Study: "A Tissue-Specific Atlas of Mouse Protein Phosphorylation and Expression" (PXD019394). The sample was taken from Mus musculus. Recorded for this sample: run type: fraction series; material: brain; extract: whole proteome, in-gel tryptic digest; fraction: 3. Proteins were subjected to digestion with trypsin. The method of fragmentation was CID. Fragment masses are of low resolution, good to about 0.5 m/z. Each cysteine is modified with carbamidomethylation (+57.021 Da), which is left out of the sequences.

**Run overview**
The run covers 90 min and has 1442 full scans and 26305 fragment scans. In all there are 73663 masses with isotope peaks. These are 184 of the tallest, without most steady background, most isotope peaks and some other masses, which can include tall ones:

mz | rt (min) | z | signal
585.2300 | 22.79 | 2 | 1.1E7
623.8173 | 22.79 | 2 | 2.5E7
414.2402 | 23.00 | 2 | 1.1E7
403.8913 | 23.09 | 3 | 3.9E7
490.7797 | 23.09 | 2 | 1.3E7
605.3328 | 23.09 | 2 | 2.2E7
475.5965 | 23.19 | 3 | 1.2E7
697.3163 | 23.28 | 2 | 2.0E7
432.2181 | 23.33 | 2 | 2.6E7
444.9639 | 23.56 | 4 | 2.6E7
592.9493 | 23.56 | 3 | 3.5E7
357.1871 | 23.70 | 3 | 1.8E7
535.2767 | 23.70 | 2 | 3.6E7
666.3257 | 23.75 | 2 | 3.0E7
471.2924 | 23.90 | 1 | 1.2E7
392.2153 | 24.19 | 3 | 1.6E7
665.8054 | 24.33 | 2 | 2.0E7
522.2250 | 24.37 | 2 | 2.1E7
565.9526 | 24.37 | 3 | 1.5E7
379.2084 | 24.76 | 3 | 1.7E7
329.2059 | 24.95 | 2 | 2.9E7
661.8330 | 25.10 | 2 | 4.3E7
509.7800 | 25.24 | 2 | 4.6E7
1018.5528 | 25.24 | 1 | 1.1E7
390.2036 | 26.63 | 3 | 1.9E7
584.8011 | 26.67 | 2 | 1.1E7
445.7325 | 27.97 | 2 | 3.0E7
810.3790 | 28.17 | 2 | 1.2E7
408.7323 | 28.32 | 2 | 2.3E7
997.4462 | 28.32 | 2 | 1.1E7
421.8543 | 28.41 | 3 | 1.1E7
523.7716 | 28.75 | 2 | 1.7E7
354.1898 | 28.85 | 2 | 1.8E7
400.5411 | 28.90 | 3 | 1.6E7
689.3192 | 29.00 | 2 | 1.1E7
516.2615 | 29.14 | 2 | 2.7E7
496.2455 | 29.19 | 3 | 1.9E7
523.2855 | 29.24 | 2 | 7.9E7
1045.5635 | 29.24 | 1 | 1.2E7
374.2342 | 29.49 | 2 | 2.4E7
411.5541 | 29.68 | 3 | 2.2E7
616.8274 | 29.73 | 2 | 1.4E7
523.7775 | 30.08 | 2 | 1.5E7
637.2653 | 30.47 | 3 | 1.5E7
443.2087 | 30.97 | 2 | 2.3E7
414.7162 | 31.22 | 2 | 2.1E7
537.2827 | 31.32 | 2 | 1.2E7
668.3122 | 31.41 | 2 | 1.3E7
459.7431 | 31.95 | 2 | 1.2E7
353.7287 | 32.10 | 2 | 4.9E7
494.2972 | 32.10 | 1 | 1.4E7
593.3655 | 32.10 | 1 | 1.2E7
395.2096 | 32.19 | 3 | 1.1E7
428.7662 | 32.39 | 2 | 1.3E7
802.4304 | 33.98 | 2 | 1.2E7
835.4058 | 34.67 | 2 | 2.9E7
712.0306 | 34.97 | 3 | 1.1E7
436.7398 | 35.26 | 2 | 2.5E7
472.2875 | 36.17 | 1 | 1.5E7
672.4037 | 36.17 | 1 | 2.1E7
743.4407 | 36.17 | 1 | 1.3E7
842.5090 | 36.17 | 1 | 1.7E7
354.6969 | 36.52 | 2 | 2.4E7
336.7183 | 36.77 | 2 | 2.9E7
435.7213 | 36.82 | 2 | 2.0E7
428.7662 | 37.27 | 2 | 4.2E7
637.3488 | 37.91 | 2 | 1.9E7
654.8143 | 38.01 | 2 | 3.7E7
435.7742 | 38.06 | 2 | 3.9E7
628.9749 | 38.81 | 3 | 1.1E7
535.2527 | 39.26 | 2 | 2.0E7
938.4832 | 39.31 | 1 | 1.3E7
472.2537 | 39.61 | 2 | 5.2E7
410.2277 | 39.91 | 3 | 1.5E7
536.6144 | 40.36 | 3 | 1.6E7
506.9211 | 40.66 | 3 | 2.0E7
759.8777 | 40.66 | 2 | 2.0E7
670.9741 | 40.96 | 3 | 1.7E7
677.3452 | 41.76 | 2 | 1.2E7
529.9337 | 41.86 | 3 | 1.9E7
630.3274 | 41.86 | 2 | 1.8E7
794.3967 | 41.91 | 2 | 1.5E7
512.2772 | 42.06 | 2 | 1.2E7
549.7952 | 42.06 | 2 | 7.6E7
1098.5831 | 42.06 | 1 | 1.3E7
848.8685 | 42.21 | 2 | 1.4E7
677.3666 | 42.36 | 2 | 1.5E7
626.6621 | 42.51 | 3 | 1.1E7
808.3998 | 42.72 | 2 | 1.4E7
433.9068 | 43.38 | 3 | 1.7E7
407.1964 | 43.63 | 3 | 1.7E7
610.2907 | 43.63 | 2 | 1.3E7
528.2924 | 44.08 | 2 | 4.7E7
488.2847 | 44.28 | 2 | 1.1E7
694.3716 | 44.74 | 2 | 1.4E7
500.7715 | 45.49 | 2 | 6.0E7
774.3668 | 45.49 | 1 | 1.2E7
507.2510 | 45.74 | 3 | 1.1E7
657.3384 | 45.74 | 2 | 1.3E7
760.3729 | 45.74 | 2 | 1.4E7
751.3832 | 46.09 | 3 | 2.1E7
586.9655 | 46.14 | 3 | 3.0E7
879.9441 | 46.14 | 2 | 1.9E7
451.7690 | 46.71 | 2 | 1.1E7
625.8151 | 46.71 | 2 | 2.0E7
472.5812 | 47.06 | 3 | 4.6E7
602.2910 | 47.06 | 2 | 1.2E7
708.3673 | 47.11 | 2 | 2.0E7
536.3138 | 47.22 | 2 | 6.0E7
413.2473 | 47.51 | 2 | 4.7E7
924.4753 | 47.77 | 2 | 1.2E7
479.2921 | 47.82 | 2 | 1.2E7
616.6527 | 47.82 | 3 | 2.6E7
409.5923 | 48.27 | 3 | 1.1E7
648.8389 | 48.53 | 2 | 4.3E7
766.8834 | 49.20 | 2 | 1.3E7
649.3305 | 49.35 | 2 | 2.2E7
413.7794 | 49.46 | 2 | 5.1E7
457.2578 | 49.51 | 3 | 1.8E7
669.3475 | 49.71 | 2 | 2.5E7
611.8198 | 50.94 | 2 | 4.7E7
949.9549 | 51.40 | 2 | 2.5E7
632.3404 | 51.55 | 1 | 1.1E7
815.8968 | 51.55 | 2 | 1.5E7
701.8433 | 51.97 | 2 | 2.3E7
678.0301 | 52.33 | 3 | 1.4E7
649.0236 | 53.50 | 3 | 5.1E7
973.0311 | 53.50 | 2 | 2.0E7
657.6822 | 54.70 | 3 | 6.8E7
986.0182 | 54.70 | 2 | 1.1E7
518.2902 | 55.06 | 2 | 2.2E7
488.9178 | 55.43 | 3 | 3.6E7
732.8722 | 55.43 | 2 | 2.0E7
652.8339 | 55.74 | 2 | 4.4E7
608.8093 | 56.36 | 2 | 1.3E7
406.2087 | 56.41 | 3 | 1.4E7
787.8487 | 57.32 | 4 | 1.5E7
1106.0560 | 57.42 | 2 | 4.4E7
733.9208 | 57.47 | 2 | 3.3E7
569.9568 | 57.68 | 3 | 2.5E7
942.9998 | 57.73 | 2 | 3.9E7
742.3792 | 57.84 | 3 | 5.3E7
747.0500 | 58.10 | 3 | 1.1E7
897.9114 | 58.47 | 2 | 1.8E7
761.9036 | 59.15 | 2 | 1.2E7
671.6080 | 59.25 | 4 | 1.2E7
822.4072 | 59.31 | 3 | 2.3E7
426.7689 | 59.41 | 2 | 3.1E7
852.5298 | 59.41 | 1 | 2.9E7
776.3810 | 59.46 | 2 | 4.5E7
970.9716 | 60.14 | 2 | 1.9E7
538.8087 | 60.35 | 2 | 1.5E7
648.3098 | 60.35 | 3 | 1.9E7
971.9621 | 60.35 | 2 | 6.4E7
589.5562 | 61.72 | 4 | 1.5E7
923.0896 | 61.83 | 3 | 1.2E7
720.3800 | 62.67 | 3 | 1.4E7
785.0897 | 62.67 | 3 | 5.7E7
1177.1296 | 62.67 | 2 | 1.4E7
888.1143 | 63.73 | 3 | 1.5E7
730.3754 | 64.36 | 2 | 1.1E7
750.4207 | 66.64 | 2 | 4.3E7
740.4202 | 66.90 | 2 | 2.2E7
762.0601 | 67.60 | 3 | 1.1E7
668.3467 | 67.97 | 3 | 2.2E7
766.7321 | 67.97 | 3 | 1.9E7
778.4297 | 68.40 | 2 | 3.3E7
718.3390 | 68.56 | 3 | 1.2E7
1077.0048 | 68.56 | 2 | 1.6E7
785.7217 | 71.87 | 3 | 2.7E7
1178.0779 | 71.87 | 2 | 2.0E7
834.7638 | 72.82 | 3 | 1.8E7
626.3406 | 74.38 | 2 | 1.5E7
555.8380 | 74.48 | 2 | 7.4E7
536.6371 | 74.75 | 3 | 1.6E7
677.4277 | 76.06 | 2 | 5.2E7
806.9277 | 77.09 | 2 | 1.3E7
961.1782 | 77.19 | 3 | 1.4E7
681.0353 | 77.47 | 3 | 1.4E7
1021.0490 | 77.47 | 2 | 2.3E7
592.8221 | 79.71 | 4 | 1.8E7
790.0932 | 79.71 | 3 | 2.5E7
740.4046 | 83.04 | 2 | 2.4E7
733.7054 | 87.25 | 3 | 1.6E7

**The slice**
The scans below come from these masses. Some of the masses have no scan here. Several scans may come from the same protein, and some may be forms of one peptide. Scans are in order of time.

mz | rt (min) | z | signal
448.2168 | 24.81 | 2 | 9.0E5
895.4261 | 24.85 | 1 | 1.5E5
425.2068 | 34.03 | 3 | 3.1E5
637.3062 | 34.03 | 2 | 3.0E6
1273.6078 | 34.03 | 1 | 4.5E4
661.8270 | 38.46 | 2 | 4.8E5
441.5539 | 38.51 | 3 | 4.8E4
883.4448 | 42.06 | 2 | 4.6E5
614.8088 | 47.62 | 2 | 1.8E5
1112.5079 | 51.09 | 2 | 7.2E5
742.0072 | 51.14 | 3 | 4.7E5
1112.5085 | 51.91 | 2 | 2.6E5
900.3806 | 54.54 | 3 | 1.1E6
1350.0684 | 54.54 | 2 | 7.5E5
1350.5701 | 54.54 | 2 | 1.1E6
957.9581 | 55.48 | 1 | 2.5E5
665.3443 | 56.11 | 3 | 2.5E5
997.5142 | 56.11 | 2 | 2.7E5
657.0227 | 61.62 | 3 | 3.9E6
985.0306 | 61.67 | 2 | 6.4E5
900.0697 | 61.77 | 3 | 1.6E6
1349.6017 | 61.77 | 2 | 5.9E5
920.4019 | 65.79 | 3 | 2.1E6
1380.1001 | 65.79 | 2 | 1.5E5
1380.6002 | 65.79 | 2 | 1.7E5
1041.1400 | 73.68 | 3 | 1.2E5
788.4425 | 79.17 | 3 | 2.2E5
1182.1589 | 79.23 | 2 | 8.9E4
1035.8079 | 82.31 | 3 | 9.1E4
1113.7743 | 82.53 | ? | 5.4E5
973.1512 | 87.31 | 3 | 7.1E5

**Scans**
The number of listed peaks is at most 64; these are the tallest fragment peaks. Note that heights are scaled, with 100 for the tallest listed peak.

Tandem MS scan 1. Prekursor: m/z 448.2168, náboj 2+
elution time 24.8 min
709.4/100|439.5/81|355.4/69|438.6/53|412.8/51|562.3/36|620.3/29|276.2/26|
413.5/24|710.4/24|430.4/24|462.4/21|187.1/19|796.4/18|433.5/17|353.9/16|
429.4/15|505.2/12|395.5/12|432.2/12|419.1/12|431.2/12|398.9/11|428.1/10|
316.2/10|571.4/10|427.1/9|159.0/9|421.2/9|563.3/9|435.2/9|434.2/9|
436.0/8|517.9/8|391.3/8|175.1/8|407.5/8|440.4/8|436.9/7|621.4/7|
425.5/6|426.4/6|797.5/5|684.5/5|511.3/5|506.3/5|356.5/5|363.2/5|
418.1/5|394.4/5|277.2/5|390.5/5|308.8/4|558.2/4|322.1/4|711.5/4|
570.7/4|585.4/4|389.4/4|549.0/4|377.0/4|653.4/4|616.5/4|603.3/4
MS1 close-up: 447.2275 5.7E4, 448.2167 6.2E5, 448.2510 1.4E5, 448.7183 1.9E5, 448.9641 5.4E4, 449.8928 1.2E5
Suggested sequence: VSFGNDTR (0.99)
Fragment ions:
a2	159.0
y1	175.1
b2	187.1
y2	276.2
b3-18	316.2
y6(2+)	355.4
a4	363.2
y7(2+)	398.9
parent-18(2+)	439.5
y4 or b5	505.2
y5	562.3
y5 M+1	563.3
b6-17	603.3
b6	620.3
b6 M+1	621.4
y6	709.4
y6 M+1	710.4
y7	796.4
y7 M+1	797.5

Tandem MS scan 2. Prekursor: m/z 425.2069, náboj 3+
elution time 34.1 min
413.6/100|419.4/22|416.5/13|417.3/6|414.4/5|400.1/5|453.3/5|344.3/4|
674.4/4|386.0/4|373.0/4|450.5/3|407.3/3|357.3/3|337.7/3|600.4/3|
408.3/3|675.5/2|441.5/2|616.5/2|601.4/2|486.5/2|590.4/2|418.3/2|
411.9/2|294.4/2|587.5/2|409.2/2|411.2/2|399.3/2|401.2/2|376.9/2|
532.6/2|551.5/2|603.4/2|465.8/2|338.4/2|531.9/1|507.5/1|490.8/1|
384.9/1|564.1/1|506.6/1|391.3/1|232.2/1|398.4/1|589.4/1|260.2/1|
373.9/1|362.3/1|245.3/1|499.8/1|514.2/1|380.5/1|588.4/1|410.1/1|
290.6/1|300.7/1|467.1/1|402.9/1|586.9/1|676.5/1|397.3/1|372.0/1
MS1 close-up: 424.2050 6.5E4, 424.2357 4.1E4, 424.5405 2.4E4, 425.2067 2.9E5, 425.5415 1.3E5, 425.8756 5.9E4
Suggested sequence: HDEAFSTEPLK (0.99)
Fragment ions:
y5(2+)	294.4
y6(2+)	337.7
b6(2+)	344.3
y3	357.3
parent-18(3+)	419.4
b4	453.3
y4	486.5
b5	600.4
y6	674.4

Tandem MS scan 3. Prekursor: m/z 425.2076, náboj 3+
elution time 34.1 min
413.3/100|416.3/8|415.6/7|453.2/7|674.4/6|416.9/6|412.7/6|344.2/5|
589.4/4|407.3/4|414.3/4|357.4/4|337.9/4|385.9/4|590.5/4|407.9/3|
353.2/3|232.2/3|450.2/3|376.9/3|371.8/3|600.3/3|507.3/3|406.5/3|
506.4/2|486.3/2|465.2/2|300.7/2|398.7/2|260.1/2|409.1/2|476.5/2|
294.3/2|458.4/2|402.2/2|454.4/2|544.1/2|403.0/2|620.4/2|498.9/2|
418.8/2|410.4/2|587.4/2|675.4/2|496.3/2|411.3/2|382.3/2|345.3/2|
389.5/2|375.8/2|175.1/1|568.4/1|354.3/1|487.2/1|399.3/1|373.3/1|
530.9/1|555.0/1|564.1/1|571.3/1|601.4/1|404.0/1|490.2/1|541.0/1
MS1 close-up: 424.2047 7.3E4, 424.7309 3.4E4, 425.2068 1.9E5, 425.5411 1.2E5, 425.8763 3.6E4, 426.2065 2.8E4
The same precursor as scan 2 and at about the same time. Recurring here: scan 2's b4, b5, b6(2+), y3, y4, y5(2+), y6 and y6(2+).
Suggested sequence: HDEAFSTEPLK (0.99)
Fragment ions:
y2	260.1
y5(2+)	294.3
b5(2+)	300.7
y6(2+)	337.9
b6(2+)	344.2
y3	357.4
b4	453.2
y4	486.3
b5	600.3
b5 M+1	601.4
y6	674.4
y6 M+1	675.4

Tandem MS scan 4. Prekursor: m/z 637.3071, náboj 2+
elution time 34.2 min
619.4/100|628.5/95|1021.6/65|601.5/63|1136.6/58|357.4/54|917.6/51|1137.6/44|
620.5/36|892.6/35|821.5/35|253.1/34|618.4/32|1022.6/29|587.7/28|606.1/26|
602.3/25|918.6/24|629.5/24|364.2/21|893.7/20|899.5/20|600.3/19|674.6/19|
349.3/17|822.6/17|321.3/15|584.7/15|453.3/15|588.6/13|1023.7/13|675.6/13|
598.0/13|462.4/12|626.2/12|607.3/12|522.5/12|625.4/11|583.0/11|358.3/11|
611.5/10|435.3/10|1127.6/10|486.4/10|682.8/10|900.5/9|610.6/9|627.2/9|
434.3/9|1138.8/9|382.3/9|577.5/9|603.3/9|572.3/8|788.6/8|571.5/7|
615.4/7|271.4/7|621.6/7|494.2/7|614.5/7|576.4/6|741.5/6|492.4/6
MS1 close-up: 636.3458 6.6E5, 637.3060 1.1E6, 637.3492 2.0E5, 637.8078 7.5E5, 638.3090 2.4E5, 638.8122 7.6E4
Same neutral mass as scan 2, at another charge and at about the same time. Shared peaks include scan 2's b4, b5, y3, y4 and y6.
Suggested sequence: HDEAFSTEPLK (0.99)
Fragment ions:
b2	253.1
y3	357.4
y3 M+1	358.3
b3-18	364.2
b3	382.3
b4-18	435.3
b4	453.3
y4	486.4
a5	572.3
b5	600.3
parent-18(2+)	628.5
y6	674.6
b7	788.6
y7	821.5
y7 M+1	822.6
y8	892.6
y8 M+1	893.7
b8-18	899.5
b8-18 M+1	900.5
b8	917.6
b8 M+1	918.6
y9	1021.6
y9 M+1	1022.6
b10	1127.6
y10	1136.6
y10 M+1	1137.6

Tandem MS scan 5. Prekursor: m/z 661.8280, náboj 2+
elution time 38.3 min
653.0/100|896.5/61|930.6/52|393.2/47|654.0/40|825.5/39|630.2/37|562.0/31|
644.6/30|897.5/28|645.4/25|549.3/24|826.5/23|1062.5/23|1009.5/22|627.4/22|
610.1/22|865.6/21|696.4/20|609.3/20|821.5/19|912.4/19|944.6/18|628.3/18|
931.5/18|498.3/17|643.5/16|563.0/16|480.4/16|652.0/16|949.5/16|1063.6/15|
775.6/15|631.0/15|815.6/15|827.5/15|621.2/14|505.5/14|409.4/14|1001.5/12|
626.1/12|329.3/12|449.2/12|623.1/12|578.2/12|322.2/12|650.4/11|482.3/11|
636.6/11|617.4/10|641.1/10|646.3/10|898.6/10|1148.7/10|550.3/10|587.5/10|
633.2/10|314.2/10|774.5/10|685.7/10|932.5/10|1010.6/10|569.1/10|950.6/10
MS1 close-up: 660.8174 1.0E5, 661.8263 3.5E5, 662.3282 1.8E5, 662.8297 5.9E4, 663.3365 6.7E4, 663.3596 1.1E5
Suggested sequence: EALLAEM(ox)GVAM(ox)R (0.99)
Fragment ions:
b3	314.2
y2	322.2
y3	393.2
b4-18	409.4
b5-18	480.4
b5	498.3
y9(2+)	505.5
y5	549.3
y5 M+1	550.3
y10(2+)	562.0
b6	627.4
parent-18(2+)	653.0
y6	696.4
b7	774.5
y7	825.5
y7 M+1	826.5
y8	896.5
y8 M+1	897.5
b9-18	912.4
b9	930.6
b9 M+1	931.5
b10	1001.5
y9	1009.5
y9 M+1	1010.6
b11	1148.7

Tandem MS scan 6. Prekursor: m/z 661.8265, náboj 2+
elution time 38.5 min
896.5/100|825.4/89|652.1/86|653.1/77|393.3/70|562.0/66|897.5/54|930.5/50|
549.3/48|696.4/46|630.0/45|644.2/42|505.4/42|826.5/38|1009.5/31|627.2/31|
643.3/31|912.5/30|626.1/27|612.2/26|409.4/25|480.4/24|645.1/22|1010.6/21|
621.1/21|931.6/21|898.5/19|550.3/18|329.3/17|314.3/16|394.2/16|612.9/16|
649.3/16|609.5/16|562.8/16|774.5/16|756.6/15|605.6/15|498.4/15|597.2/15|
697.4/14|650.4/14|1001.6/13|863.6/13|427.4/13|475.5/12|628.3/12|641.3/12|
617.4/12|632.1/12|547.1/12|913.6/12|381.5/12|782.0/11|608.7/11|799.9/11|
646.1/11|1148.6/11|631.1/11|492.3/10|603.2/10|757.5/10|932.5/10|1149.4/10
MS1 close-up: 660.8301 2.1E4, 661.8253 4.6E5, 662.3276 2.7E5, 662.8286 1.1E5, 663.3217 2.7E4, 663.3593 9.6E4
The same precursor as scan 5 and at about the same time. Shared peaks include that scan's y3, y5, y6, y7, y8, y9, y9(2+) and y10(2+).
Suggested sequence: EALLAEM(ox)GVAM(ox)R (0.99)
Fragment ions:
b3	314.3
y3	393.3
y3 M+1	394.2
b4-18	409.4
b4	427.4
b5-18	480.4
y4	492.3
b5	498.4
y9(2+)	505.4
y5	549.3
y5 M+1	550.3
y10(2+)	562.0
b6-18	609.5
y6	696.4
y6 M+1	697.4
b7	774.5
y7	825.4
y7 M+1	826.5
y8	896.5
y8 M+1	897.5
b9-18	912.5
b9-18 M+1	913.6
b9	930.5
b9 M+1	931.6
b10	1001.6
y9	1009.5
y9 M+1	1010.6
b11	1148.6

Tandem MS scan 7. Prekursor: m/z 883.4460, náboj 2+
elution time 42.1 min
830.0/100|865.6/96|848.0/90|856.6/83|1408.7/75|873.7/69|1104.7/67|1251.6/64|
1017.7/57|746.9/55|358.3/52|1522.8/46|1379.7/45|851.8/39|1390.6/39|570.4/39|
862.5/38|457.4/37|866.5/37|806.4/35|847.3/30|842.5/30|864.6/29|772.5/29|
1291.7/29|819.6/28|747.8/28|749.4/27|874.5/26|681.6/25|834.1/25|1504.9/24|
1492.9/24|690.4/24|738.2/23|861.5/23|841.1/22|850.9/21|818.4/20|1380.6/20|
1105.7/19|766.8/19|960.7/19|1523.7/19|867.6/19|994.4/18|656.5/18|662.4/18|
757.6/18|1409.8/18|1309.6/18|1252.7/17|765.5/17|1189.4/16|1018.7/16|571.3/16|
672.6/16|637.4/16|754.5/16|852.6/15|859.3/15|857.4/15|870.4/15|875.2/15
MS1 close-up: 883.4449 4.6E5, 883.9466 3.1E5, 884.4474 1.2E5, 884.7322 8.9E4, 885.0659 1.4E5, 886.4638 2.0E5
Suggested sequence: CIIQM(ox)SGSTTTIVNPK (0.99)
Fragment ions:
y3	358.3
y4	457.4
y5	570.4
y5 M+1	571.3
b5	662.4
y13(2+)	690.4
y14(2+)	746.9
b6	749.4
y7-18	754.5
y7	772.5
b7	806.4
y8	873.7
y9	960.7
b9	994.4
y10	1017.7
y10 M+1	1018.7
y11	1104.7
y11 M+1	1105.7
y12	1251.6
y12 M+1	1252.7
b12-18	1291.7
b12	1309.6
y13	1379.7
y13 M+1	1380.6
b13	1408.7
b13 M+1	1409.8
y14	1492.9
b14-18	1504.9
b14	1522.8
b14 M+1	1523.7

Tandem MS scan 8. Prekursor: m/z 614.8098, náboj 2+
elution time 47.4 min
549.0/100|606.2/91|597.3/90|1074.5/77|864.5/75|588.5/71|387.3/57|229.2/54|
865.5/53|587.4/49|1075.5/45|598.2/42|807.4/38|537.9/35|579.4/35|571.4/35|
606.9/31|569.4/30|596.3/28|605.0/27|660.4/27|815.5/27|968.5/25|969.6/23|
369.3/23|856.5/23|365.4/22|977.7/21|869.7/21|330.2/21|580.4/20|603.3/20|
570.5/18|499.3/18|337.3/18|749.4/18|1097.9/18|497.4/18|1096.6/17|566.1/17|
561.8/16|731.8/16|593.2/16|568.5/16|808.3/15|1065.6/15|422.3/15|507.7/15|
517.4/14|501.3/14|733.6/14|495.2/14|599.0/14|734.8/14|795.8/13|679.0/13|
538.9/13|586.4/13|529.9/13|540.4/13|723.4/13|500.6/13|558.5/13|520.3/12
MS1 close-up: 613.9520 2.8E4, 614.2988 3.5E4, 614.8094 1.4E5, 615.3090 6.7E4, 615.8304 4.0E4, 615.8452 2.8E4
Suggested sequence: GPPLGFYHVQN (0.99)
Fragment ions:
a4	337.3
b4	365.4
b5	422.3
y4	497.4
y9(2+)	537.9
b10(2+)	549.0
b6	569.4
y10(2+)	586.4
parent-18(2+)	606.2
y5	660.4
y6	807.4
y6 M+1	808.3
y7	864.5
y7 M+1	865.5
b9	968.5
y8	977.7
y9	1074.5
y9 M+1	1075.5
b10	1096.6

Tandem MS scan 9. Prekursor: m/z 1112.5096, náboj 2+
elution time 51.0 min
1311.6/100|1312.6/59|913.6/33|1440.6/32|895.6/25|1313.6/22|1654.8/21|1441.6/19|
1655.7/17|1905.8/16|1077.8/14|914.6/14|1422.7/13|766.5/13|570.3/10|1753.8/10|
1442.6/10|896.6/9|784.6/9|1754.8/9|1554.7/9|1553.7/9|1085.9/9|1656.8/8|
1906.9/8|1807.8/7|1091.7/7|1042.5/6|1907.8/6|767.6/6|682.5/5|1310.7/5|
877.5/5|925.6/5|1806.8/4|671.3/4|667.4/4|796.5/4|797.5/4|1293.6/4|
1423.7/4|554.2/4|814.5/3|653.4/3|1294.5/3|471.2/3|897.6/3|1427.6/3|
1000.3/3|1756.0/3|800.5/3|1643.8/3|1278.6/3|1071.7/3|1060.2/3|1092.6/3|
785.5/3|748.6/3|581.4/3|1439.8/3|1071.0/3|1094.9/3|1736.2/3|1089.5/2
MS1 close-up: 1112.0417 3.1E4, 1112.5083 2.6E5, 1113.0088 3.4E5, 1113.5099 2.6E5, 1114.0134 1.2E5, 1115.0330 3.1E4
Suggested sequence: GGGEAVVTLEPCEGADTYVN(deam)GK (0.90)
Fragment ions:
b6	471.2
b7	570.3
y5	581.4
b8-18	653.4
b8	671.3
y6	682.5
b9-18	766.5
b9-18 M+1	767.6
b9	784.6
b9 M+1	785.5
y16(2+)	877.5
b10-18	895.6
b10-18 M+1	896.6
b10	913.6
b10 M+1	914.6
y9	925.6
y12-18	1293.6
y12	1311.6
y12 M+1	1312.6
y13-18	1422.7
y13-18 M+1	1423.7
b15	1427.6
y13	1440.6
y13 M+1	1441.6
y14	1553.7
y14 M+1	1554.7
b17	1643.8
y15	1654.8
y15 M+1	1655.7
y16	1753.8
y16 M+1	1754.8
b18	1806.8
b19	1905.8

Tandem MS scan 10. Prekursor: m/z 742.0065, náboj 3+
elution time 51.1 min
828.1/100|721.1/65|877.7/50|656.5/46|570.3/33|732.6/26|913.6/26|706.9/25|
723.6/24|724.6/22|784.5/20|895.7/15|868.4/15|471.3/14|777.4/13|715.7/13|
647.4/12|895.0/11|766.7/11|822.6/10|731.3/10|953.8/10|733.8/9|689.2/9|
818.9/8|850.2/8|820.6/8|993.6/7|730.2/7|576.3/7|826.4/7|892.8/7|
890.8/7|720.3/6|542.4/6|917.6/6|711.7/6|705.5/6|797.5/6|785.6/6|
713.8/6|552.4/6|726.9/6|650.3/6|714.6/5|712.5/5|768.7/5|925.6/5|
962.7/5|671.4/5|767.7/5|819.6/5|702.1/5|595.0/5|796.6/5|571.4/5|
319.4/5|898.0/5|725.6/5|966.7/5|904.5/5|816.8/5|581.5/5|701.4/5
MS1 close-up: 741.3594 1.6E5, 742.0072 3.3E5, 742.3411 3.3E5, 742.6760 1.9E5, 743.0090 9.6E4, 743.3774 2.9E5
Same neutral mass as scan 9, in a different charge state and at about the same time. Shared peaks include that scan's b6, b7, b8, b9, b10, y5, y9 and y16(2+).
Suggested sequence: GGGEAVVTLEPCEGADTYVN(deam)GK (0.85)
Fragment ions:
b6	471.3
b7-18	552.4
b7	570.3
b7 M+1	571.4
y5	581.5
y12-18(2+)	647.4
y12(2+)	656.5
b8	671.4
y13(2+)	721.1
y14(2+)	777.4
b9	784.5
b9 M+1	785.6
y7	797.5
b17(2+)	822.6
y15(2+)	828.1
y8	868.4
y16(2+)	877.7
b18-18(2+)	895.0
b10	913.6
y9	925.6
b19(2+) or y18-18(2+)	953.8
y18(2+)	962.7

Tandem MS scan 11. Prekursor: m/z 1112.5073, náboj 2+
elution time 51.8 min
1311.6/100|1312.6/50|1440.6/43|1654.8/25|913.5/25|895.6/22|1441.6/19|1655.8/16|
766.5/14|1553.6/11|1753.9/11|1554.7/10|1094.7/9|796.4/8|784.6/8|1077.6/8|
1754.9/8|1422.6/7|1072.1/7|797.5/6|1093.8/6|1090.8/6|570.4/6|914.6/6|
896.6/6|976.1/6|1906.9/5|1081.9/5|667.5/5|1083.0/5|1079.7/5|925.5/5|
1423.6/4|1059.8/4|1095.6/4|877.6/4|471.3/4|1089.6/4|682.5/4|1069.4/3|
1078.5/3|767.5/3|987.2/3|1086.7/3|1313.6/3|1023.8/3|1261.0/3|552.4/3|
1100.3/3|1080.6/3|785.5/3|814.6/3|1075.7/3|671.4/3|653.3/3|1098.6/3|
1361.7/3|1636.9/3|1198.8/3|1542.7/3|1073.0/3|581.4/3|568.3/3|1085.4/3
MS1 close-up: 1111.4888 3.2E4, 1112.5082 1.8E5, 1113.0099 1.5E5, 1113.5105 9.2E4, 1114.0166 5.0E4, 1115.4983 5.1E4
The same neutral mass as scan 10, in a different charge state. Recurring here: that scan's b6, b7, b8, b9, b10, y5, y9 and y16(2+).
Suggested sequence: GGGEAVVTLEPCEGADTYVN(deam)GK (0.70)
Fragment ions:
b6	471.3
b7-18	552.4
b7	570.4
y5	581.4
b8-18	653.3
b8	671.4
y6	682.5
b9-18	766.5
b9-18 M+1	767.5
b9	784.6
b9 M+1	785.5
y16(2+)	877.6
b10-18	895.6
b10-18 M+1	896.6
b10	913.5
b10 M+1	914.6
y9	925.5
y12	1311.6
y12 M+1	1312.6
y13-18	1422.6
y13	1440.6
y13 M+1	1441.6
b16	1542.7
y14	1553.6
y14 M+1	1554.7
y15-18	1636.9
y15	1654.8
y15 M+1	1655.8
y16	1753.9
y16 M+1	1754.9
y18-17	1906.9

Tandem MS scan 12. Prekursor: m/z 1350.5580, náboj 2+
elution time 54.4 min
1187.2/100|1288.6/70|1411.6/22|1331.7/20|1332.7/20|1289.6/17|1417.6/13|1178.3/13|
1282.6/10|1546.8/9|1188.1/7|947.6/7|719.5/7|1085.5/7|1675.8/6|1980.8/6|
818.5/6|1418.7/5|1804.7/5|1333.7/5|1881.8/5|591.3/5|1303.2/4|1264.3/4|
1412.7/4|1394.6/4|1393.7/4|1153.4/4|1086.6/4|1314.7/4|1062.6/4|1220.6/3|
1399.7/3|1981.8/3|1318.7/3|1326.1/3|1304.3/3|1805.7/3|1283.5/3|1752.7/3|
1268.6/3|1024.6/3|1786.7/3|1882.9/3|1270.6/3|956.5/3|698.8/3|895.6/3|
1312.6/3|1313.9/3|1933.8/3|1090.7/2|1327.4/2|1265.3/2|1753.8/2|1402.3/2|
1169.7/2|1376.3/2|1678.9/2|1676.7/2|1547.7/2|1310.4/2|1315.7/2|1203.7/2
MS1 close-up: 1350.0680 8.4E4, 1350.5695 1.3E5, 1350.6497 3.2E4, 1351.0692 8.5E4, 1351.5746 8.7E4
Suggested sequence: YYPEVNEEEEEPEDEVQWTER as its M+1 isotope (0.90)
Fragment ions:
y4	591.3
y5	719.5
y6	818.5
b7	895.6
y7	947.6
y8	1062.6
b9	1153.4
y19-18(2+)	1178.3
y19(2+)	1187.2
y20(2+)	1268.6
y10-18	1270.6
b10	1282.6
b10 M+1	1283.5
y10	1288.6
y10 M+1	1289.6
b11-18	1393.7
b11-17	1394.6
y11-18	1399.7
b11	1411.6
b11 M+1	1412.7
y11	1417.6
y11 M+1	1418.7
y12	1546.8
y12 M+1	1547.7
y13	1675.8
y13 M+1	1676.7
b14	1752.7
b14 M+1	1753.8
y14-18	1786.7
y14	1804.7
y14 M+1	1805.7
b15	1881.8
b15 M+1	1882.9
y15	1933.8
b16	1980.8
b16 M+1	1981.8

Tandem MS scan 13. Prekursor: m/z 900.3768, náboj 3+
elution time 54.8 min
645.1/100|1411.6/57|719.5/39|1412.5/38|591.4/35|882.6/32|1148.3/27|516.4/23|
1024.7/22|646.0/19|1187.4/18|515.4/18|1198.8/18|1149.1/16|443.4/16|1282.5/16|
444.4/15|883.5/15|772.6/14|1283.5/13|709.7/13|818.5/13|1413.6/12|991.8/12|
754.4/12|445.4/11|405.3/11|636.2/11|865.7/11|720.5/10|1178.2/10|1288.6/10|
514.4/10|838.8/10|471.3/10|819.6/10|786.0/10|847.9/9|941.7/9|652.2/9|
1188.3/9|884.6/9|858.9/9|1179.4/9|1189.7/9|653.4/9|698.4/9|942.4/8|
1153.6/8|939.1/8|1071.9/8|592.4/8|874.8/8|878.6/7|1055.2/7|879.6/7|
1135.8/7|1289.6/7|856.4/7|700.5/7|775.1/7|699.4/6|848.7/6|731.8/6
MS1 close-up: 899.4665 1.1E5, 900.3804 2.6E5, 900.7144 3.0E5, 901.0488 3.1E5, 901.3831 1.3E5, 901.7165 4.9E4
Suggested sequence: YYPEVNEEEEEPEDEVQWTER (0.99)
Fragment ions:
y3	405.3
y4	591.4
y4 M+1	592.4
y10(2+)	645.1
b5	652.2
y11-18(2+)	700.5
y11(2+)	709.7
y5	719.5
y5 M+1	720.5
y6	818.5
b7-17	878.6
b15(2+)	941.7
y16(2+)	1024.7
b17(2+)	1055.2
b18(2+)	1148.3
b9	1153.6
y19-18(2+)	1178.2
y19(2+)	1187.4
b19-18(2+)	1189.7
b19(2+)	1198.8
b10	1282.5
b10 M+1	1283.5
y10	1288.6
y10 M+1	1289.6
b11	1411.6
b11 M+1	1412.5

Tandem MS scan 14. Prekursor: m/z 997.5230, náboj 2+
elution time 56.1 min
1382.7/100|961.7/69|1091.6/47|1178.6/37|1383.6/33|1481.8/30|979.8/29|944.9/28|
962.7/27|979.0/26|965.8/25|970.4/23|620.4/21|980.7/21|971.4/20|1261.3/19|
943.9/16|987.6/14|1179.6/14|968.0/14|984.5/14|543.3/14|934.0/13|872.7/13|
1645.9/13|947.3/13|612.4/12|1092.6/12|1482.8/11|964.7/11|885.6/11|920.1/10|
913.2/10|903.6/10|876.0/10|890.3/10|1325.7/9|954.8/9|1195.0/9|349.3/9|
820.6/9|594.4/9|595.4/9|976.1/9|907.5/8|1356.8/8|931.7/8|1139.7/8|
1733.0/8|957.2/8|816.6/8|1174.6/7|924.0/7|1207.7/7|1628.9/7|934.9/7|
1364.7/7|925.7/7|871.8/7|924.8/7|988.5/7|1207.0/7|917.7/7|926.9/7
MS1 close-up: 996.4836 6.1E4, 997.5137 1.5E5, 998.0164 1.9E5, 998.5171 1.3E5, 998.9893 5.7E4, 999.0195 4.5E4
Suggested sequence: LTNALVGM(ox)SPSSSLSALSSR (0.90)
Fragment ions:
y3	349.3
b6-18	594.4
b6-17	595.4
b6	612.4
y6	620.4
b8	816.6
y8	820.6
b9-18	885.6
b9	903.6
y9	907.5
y11	1091.6
y11 M+1	1092.6
b12	1174.6
y12	1178.6
y12 M+1	1179.6
y13	1325.7
b14-18	1356.8
y14-18	1364.7
y14	1382.7
y14 M+1	1383.6
y15	1481.8
y15 M+1	1482.8
b17-17	1628.9
b17	1645.9
b18	1733.0

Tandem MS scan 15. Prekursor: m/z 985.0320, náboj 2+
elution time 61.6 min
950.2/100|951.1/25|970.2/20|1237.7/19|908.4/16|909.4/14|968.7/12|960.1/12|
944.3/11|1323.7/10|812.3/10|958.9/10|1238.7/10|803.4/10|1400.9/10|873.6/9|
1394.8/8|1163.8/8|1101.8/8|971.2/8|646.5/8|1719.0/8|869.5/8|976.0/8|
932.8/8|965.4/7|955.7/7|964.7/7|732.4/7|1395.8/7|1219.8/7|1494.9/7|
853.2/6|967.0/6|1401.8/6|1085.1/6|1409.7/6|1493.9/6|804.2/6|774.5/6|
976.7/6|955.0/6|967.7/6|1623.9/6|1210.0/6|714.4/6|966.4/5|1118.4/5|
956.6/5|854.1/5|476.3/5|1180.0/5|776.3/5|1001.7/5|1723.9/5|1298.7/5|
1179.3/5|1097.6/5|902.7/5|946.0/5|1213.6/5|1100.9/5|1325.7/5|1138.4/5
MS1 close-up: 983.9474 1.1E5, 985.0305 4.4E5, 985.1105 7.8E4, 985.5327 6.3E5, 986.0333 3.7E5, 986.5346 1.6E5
Relative to scan 8, this peptide measures about 740.44 Da heavier. Recurring here: scan 8's b9. Moved by the same mass, divided by the ion's charge: that scan's y4 to 1237.7 (y11 here), y5 to 1400.9 (y12 here), y9(2+) to 908.4 (y16(2+) here).
Suggested sequence: GPPLGFYHVQNIAVEVTK (0.99)
Fragment ions:
y4	476.3
y6	646.5
b7-18	714.4
b7	732.4
y13(2+)	774.5
b15(2+)	812.3
b8	869.5
y8	873.6
y16(2+)	908.4
b9	968.7
y9	1001.7
y11-18	1219.8
y11	1237.7
y11 M+1	1238.7
b12	1323.7
b13	1394.8
b13 M+1	1395.8
y12	1400.9
y12 M+1	1401.8
b14	1493.9
b14 M+1	1494.9

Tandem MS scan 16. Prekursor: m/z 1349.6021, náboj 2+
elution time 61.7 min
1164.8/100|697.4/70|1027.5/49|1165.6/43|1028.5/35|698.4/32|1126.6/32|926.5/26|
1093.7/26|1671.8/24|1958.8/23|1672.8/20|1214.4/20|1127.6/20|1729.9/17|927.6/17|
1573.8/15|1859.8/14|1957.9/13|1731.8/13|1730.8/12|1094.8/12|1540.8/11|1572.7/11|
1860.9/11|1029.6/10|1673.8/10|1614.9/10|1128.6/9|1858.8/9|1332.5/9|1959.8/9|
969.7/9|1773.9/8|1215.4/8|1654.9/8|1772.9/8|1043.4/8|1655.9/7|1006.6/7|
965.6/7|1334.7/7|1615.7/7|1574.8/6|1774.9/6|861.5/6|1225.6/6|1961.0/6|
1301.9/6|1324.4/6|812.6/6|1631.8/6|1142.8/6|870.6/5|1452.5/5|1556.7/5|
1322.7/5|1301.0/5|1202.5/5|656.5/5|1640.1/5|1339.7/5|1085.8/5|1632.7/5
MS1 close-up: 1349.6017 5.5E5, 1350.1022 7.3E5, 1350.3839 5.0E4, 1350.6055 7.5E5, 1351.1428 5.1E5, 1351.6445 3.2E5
Suggested sequence: AAEVPSSVVEDCDNVVTGGDPFYDR (0.99)
Fragment ions:
y5	697.4
y5 M+1	698.4
y8	926.5
y8 M+1	927.6
b10	969.7
y9	1027.5
y9 M+1	1028.5
y10	1126.6
y10 M+1	1127.6
y21(2+)	1164.8
y22(2+)	1214.4
y11	1225.6
y12-17	1322.7
y12	1339.7
b15	1572.7
y14	1614.9
y14 M+1	1615.7
b16-17	1654.9
b16-17 M+1	1655.9
b16	1671.8
b16 M+1	1672.8
y15	1729.9
y15 M+1	1730.8
b17	1772.9
b17 M+1	1773.9
y16	1858.8
y17	1957.9

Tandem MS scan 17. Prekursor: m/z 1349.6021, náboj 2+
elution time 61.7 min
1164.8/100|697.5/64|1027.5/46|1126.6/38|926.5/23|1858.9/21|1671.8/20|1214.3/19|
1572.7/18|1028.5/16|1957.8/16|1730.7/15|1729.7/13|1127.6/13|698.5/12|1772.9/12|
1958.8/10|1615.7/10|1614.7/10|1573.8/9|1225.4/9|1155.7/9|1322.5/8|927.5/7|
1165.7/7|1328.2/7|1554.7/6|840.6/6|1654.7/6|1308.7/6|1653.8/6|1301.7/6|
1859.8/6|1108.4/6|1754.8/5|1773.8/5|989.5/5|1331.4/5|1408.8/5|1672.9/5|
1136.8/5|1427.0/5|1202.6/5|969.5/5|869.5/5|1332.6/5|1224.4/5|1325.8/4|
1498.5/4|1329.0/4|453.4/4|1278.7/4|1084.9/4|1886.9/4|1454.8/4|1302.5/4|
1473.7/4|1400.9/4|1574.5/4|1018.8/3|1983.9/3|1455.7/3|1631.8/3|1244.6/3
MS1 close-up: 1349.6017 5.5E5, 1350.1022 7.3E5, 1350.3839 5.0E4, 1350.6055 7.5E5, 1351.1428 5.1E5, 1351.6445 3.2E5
The same precursor as scan 16 and at about the same time. The peaks in common include that scan's y9, y10, y14, y15, y16, y17, y21(2+) and y22(2+).
Suggested sequence: AAEVPSSVVEDCDNVVTGGDPFYDR (0.99)
Fragment ions:
y3	453.4
y5	697.5
y5 M+1	698.5
b9	840.6
y7	869.5
y8	926.5
y8 M+1	927.5
b10	969.5
y9	1027.5
y9 M+1	1028.5
y10	1126.6
y10 M+1	1127.6
y21-18(2+)	1155.7
y21(2+)	1164.8
y22(2+)	1214.3
b12	1244.6
y23(2+)	1278.7
y13	1454.8
b14	1473.7
b15-18	1554.7
b15	1572.7
b15 M+1	1573.8
y14	1614.7
y14 M+1	1615.7
b16-18	1653.8
b16	1671.8
b16 M+1	1672.9
y15	1729.7
y15 M+1	1730.7
b17-18	1754.8
b17	1772.9
b17 M+1	1773.8
y16	1858.9
y16 M+1	1859.8
b19	1886.9
y17	1957.8
y17 M+1	1958.8
b20-18	1983.9

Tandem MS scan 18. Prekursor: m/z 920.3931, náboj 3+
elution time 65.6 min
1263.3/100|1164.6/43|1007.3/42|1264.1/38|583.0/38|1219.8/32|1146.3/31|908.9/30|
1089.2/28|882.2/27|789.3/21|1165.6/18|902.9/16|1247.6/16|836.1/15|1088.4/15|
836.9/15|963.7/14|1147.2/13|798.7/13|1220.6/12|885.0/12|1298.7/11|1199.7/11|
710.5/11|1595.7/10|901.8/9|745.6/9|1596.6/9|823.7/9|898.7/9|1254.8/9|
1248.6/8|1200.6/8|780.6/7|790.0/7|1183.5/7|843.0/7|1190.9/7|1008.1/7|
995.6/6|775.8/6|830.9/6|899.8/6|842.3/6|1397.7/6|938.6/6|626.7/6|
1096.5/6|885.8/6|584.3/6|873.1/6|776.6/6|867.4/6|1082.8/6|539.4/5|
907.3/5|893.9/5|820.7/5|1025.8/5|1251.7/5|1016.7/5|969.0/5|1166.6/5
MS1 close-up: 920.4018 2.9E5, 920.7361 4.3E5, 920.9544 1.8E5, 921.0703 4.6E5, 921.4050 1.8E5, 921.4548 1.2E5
Suggested sequence: SFSFDYSYWSHTSPEDINYASQK (0.90)
Fragment ions:
y10(2+)	583.0
b5	584.3
y6	710.5
y13(2+)	745.6
y14(2+) or b13-18(2+)	789.3
b13(2+)	798.7
y15(2+)	882.2
y8	938.6
y16(2+)	963.7
b16(2+)	969.0
y17(2+)	1007.3
y18(2+)	1088.4
y19(2+)	1146.3
y10	1164.6
y10 M+1	1165.6
b9	1183.5
b20(2+)	1199.7
y20(2+)	1219.8
y11	1251.7
y21(2+)	1263.3
b13	1595.7
b13 M+1	1596.6

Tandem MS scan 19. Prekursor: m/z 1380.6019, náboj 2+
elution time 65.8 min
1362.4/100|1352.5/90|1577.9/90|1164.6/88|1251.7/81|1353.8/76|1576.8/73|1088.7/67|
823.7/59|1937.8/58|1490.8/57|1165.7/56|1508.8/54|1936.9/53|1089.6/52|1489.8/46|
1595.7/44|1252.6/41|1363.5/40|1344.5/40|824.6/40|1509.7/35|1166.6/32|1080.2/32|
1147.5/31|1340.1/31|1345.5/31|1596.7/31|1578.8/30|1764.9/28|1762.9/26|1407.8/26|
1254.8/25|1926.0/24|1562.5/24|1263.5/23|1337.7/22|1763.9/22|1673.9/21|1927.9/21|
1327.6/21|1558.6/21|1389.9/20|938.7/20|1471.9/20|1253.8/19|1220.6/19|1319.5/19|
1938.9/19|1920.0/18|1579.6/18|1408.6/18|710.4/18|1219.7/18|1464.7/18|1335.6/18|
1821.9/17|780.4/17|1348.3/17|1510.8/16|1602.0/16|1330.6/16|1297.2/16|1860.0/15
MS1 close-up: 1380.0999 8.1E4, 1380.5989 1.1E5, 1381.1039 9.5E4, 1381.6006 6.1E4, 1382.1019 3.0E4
Suggested sequence: SFSFDYSYWSHTSPEDINYASQK as its M+1 isotope (0.99)
Fragment ions:
y6	710.4
y7	823.7
y7 M+1	824.6
y8	938.7
y18(2+)	1088.7
y10	1164.6
y10 M+1	1165.7
y20(2+)	1219.7
y11	1251.7
y11 M+1	1252.6
y21(2+)	1263.5
y22-18(2+)	1327.6
y12-17	1335.6
y12	1352.5
b11	1407.8
b11 M+1	1408.6
y13	1489.8
b12	1508.8
b12 M+1	1509.7
y14	1576.8
b13	1595.7
b13 M+1	1596.7
y15	1762.9
y15 M+1	1763.9
b15	1821.9
y16	1926.0
b16	1936.9
b16 M+1	1937.8

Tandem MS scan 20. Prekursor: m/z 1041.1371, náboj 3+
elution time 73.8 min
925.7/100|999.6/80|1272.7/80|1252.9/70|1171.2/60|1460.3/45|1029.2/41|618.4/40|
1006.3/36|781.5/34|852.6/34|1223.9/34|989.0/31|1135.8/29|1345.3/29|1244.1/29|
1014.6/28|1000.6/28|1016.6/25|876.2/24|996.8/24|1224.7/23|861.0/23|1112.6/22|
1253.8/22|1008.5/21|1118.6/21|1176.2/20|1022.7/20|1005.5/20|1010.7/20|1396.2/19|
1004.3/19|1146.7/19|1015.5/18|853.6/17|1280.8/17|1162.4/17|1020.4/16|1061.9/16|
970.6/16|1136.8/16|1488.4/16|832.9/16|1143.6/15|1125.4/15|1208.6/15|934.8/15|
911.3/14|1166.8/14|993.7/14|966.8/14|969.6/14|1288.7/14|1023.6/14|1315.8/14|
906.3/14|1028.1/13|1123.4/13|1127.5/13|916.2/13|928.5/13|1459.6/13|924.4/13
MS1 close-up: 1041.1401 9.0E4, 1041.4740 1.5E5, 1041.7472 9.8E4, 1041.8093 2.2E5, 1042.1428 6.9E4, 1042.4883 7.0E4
Suggested sequence: DIGEEM(ox)LQHAFEGYNVCIFAYGQTGAGK (0.90)
Fragment ions:
y7	618.4
y8	781.5
y9	852.6
b15(2+)	876.2
b16(2+)	925.7
y10	999.6
y10 M+1	1000.6
b17(2+)	1005.5
y11	1112.6
b19(2+)	1135.8
b20(2+)	1171.2
b21(2+)	1252.9
y12	1272.7
b23(2+) or y24-18(2+)	1345.3
b26(2+)	1459.6
b27(2+)	1488.4

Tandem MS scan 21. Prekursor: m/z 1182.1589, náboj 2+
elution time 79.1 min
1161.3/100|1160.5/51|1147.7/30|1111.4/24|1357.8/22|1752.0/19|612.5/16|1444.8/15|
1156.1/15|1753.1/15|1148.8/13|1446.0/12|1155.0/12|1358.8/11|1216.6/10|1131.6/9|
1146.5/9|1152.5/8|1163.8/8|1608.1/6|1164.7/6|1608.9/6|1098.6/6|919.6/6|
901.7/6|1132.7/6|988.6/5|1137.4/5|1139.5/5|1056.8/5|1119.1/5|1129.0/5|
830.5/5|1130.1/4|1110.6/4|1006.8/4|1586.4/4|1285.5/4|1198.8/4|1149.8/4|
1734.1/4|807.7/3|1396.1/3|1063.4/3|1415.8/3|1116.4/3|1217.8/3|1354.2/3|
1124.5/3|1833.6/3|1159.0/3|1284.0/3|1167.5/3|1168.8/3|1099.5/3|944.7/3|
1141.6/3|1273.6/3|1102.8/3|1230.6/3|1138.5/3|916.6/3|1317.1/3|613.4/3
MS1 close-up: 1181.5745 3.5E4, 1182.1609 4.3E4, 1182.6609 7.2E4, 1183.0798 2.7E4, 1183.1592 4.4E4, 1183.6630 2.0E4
Suggested sequence: VLLTDTLYSPLPPDLLPPEAAK (0.90)
Fragment ions:
y6	612.5
y6 M+1	613.4
b8-18	901.7
b8	919.6
b9-18	988.6
y11	1147.7
y11 M+1	1148.8
b11-18	1198.8
b11	1216.6
y13	1357.8
y13 M+1	1358.8
y14	1444.8
y14 M+1	1446.0
y15	1608.1
y15 M+1	1608.9
b16-18	1734.1
b16	1752.0
b16 M+1	1753.1

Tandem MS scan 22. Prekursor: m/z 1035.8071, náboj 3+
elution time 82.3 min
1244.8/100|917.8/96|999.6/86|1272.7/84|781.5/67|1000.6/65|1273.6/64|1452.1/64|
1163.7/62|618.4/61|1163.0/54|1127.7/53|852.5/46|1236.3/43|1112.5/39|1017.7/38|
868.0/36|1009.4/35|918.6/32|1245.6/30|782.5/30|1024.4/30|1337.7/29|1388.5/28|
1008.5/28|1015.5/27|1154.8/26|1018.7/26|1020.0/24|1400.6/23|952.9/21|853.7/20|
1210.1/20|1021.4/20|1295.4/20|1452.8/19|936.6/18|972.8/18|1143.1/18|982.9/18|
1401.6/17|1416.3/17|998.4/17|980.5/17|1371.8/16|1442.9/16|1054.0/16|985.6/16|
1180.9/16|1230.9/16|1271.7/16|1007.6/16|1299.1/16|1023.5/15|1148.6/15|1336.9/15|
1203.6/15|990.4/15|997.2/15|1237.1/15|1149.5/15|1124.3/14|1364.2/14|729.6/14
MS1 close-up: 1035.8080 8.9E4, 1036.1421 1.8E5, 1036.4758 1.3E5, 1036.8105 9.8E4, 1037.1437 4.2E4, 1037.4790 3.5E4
Against scan 20, this peptide measures about 15.99 Da lighter. Recurring here: scan 20's y7, y8, y9, y10, y11 and y12. Moved by the same mass, divided by the ion's charge: scan 20's b15(2+) to 868.0, b19(2+) to 1127.7, b20(2+) to 1163.0, b21(2+) to 1244.8, b26(2+) to 1452.1.
Suggested sequence: DIGEEMLQHAFEGYNVCIFAYGQTGAGK (0.99)
Fragment ions:
y7	618.4
b13(2+)	729.6
y8	781.5
y8 M+1	782.5
y9	852.5
b15(2+)	868.0
b16(2+) or y17(2+)	917.8
y10	999.6
y10 M+1	1000.6
b18(2+)	1054.0
y11	1112.5
b19(2+)	1127.7
b20(2+)	1163.0
b21(2+)	1244.8
b11	1271.7
y12	1272.7
y12 M+1	1273.6
y13	1371.8
b25(2+)	1416.3
b26-18(2+)	1442.9
b26(2+)	1452.1

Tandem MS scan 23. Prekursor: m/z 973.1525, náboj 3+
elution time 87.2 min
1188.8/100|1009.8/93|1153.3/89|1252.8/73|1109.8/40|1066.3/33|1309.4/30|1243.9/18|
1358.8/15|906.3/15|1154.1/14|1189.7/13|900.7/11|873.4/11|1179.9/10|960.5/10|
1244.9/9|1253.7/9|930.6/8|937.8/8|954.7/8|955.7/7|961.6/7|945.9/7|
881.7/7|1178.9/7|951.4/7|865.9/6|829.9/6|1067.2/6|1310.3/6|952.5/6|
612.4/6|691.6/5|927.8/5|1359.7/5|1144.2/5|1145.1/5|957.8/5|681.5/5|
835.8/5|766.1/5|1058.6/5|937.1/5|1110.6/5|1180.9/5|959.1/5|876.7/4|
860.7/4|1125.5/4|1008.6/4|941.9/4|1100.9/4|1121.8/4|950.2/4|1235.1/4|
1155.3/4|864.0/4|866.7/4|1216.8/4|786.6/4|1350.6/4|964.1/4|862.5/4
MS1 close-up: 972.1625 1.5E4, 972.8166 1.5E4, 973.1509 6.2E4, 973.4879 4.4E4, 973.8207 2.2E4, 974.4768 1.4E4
Suggested sequence: VTVLQASSISAEYADIFCQFNFIHR as its M+1 isotope (0.98)
Fragment ions:
b6	612.4
y13(2+)	865.9
y22(3+)	873.4
y23(3+)	906.3
y14(2+)	930.6
y16(2+)	1009.8
y17(2+)	1066.3
y18(2+)	1109.8
y19(2+)	1153.3
y20-18(2+) or y20-17(2+)	1179.9
y20(2+)	1188.8
y21-18(2+) or y21-17(2+)	1243.9
y21(2+)	1252.8
y22(2+)	1309.4
y23(2+)	1358.8

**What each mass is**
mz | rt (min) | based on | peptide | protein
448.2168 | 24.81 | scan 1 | VSFGNDTR | a variant or close relative of Kif1a
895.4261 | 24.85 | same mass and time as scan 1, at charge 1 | VSFGNDTR | a variant or close relative of Kif1a
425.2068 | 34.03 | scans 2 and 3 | HDEAFSTEPLK | Kif1a (or a close relative)
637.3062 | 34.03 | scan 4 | HDEAFSTEPLK | Kif1a (or a close relative)
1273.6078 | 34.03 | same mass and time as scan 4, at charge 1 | HDEAFSTEPLK | Kif1a (or a close relative)
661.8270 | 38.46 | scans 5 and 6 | EALLAEM(ox)GVAM(ox)R | Kif1a
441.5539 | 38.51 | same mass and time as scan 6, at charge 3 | EALLAEM(ox)GVAM(ox)R | Kif1a
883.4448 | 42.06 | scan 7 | CIIQM(ox)SGSTTTIVNPK | Kif1a
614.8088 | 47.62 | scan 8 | GPPLGFYHVQN | Kif1a
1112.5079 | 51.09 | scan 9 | GGGEAVVTLEPCEGADTYVN(deam)GK | Kif1a
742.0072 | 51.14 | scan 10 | GGGEAVVTLEPCEGADTYVN(deam)GK | Kif1a
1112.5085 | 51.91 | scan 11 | GGGEAVVTLEPCEGADTYVN(deam)GK (uncertain) | Kif1a, if the peptide is right
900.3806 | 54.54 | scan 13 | YYPEVNEEEEEPEDEVQWTER | Kif1a
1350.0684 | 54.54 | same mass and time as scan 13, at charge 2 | YYPEVNEEEEEPEDEVQWTER | Kif1a
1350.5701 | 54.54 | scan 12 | YYPEVNEEEEEPEDEVQWTER as its M+1 isotope | Kif1a
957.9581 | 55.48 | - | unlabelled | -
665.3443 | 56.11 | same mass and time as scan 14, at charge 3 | LTNALVGM(ox)SPSSSLSALSSR | a variant or close relative of Kif1a
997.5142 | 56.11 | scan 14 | LTNALVGM(ox)SPSSSLSALSSR | a variant or close relative of Kif1a
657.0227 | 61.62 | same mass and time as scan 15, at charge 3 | GPPLGFYHVQNIAVEVTK | Kif1a
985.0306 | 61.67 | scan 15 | GPPLGFYHVQNIAVEVTK | Kif1a
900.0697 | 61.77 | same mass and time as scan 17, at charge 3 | AAEVPSSVVEDCDNVVTGGDPFYDR | Kif1a
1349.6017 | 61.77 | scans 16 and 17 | AAEVPSSVVEDCDNVVTGGDPFYDR | Kif1a
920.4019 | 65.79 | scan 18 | SFSFDYSYWSHTSPEDINYASQK | Kif1a
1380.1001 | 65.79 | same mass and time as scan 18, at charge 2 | SFSFDYSYWSHTSPEDINYASQK | Kif1a
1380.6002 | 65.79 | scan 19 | SFSFDYSYWSHTSPEDINYASQK as its M+1 isotope | Kif1a
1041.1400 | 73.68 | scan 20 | DIGEEM(ox)LQHAFEGYNVCIFAYGQTGAGK | Kif1a
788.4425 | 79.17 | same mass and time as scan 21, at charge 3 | VLLTDTLYSPLPPDLLPPEAAK | Kif1a
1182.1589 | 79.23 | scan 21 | VLLTDTLYSPLPPDLLPPEAAK | Kif1a
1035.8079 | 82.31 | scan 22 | DIGEEMLQHAFEGYNVCIFAYGQTGAGK | Kif1a
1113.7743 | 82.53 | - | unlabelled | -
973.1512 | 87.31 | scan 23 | VTVLQASSISAEYADIFCQFNFIHR as its M+1 isotope | Kif1a

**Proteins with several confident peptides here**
- Scans 1, 2, 3, 4, 5, 6, 7, 8, 9, 10, 12, 13, 14, 15, 16, 17, 18, 19, 20, 21, 22 and 23: 14 peptides of Kinesin-like protein KIF1A (Kif1a, P33173) or of its close relatives. Scan 11 may belong here too.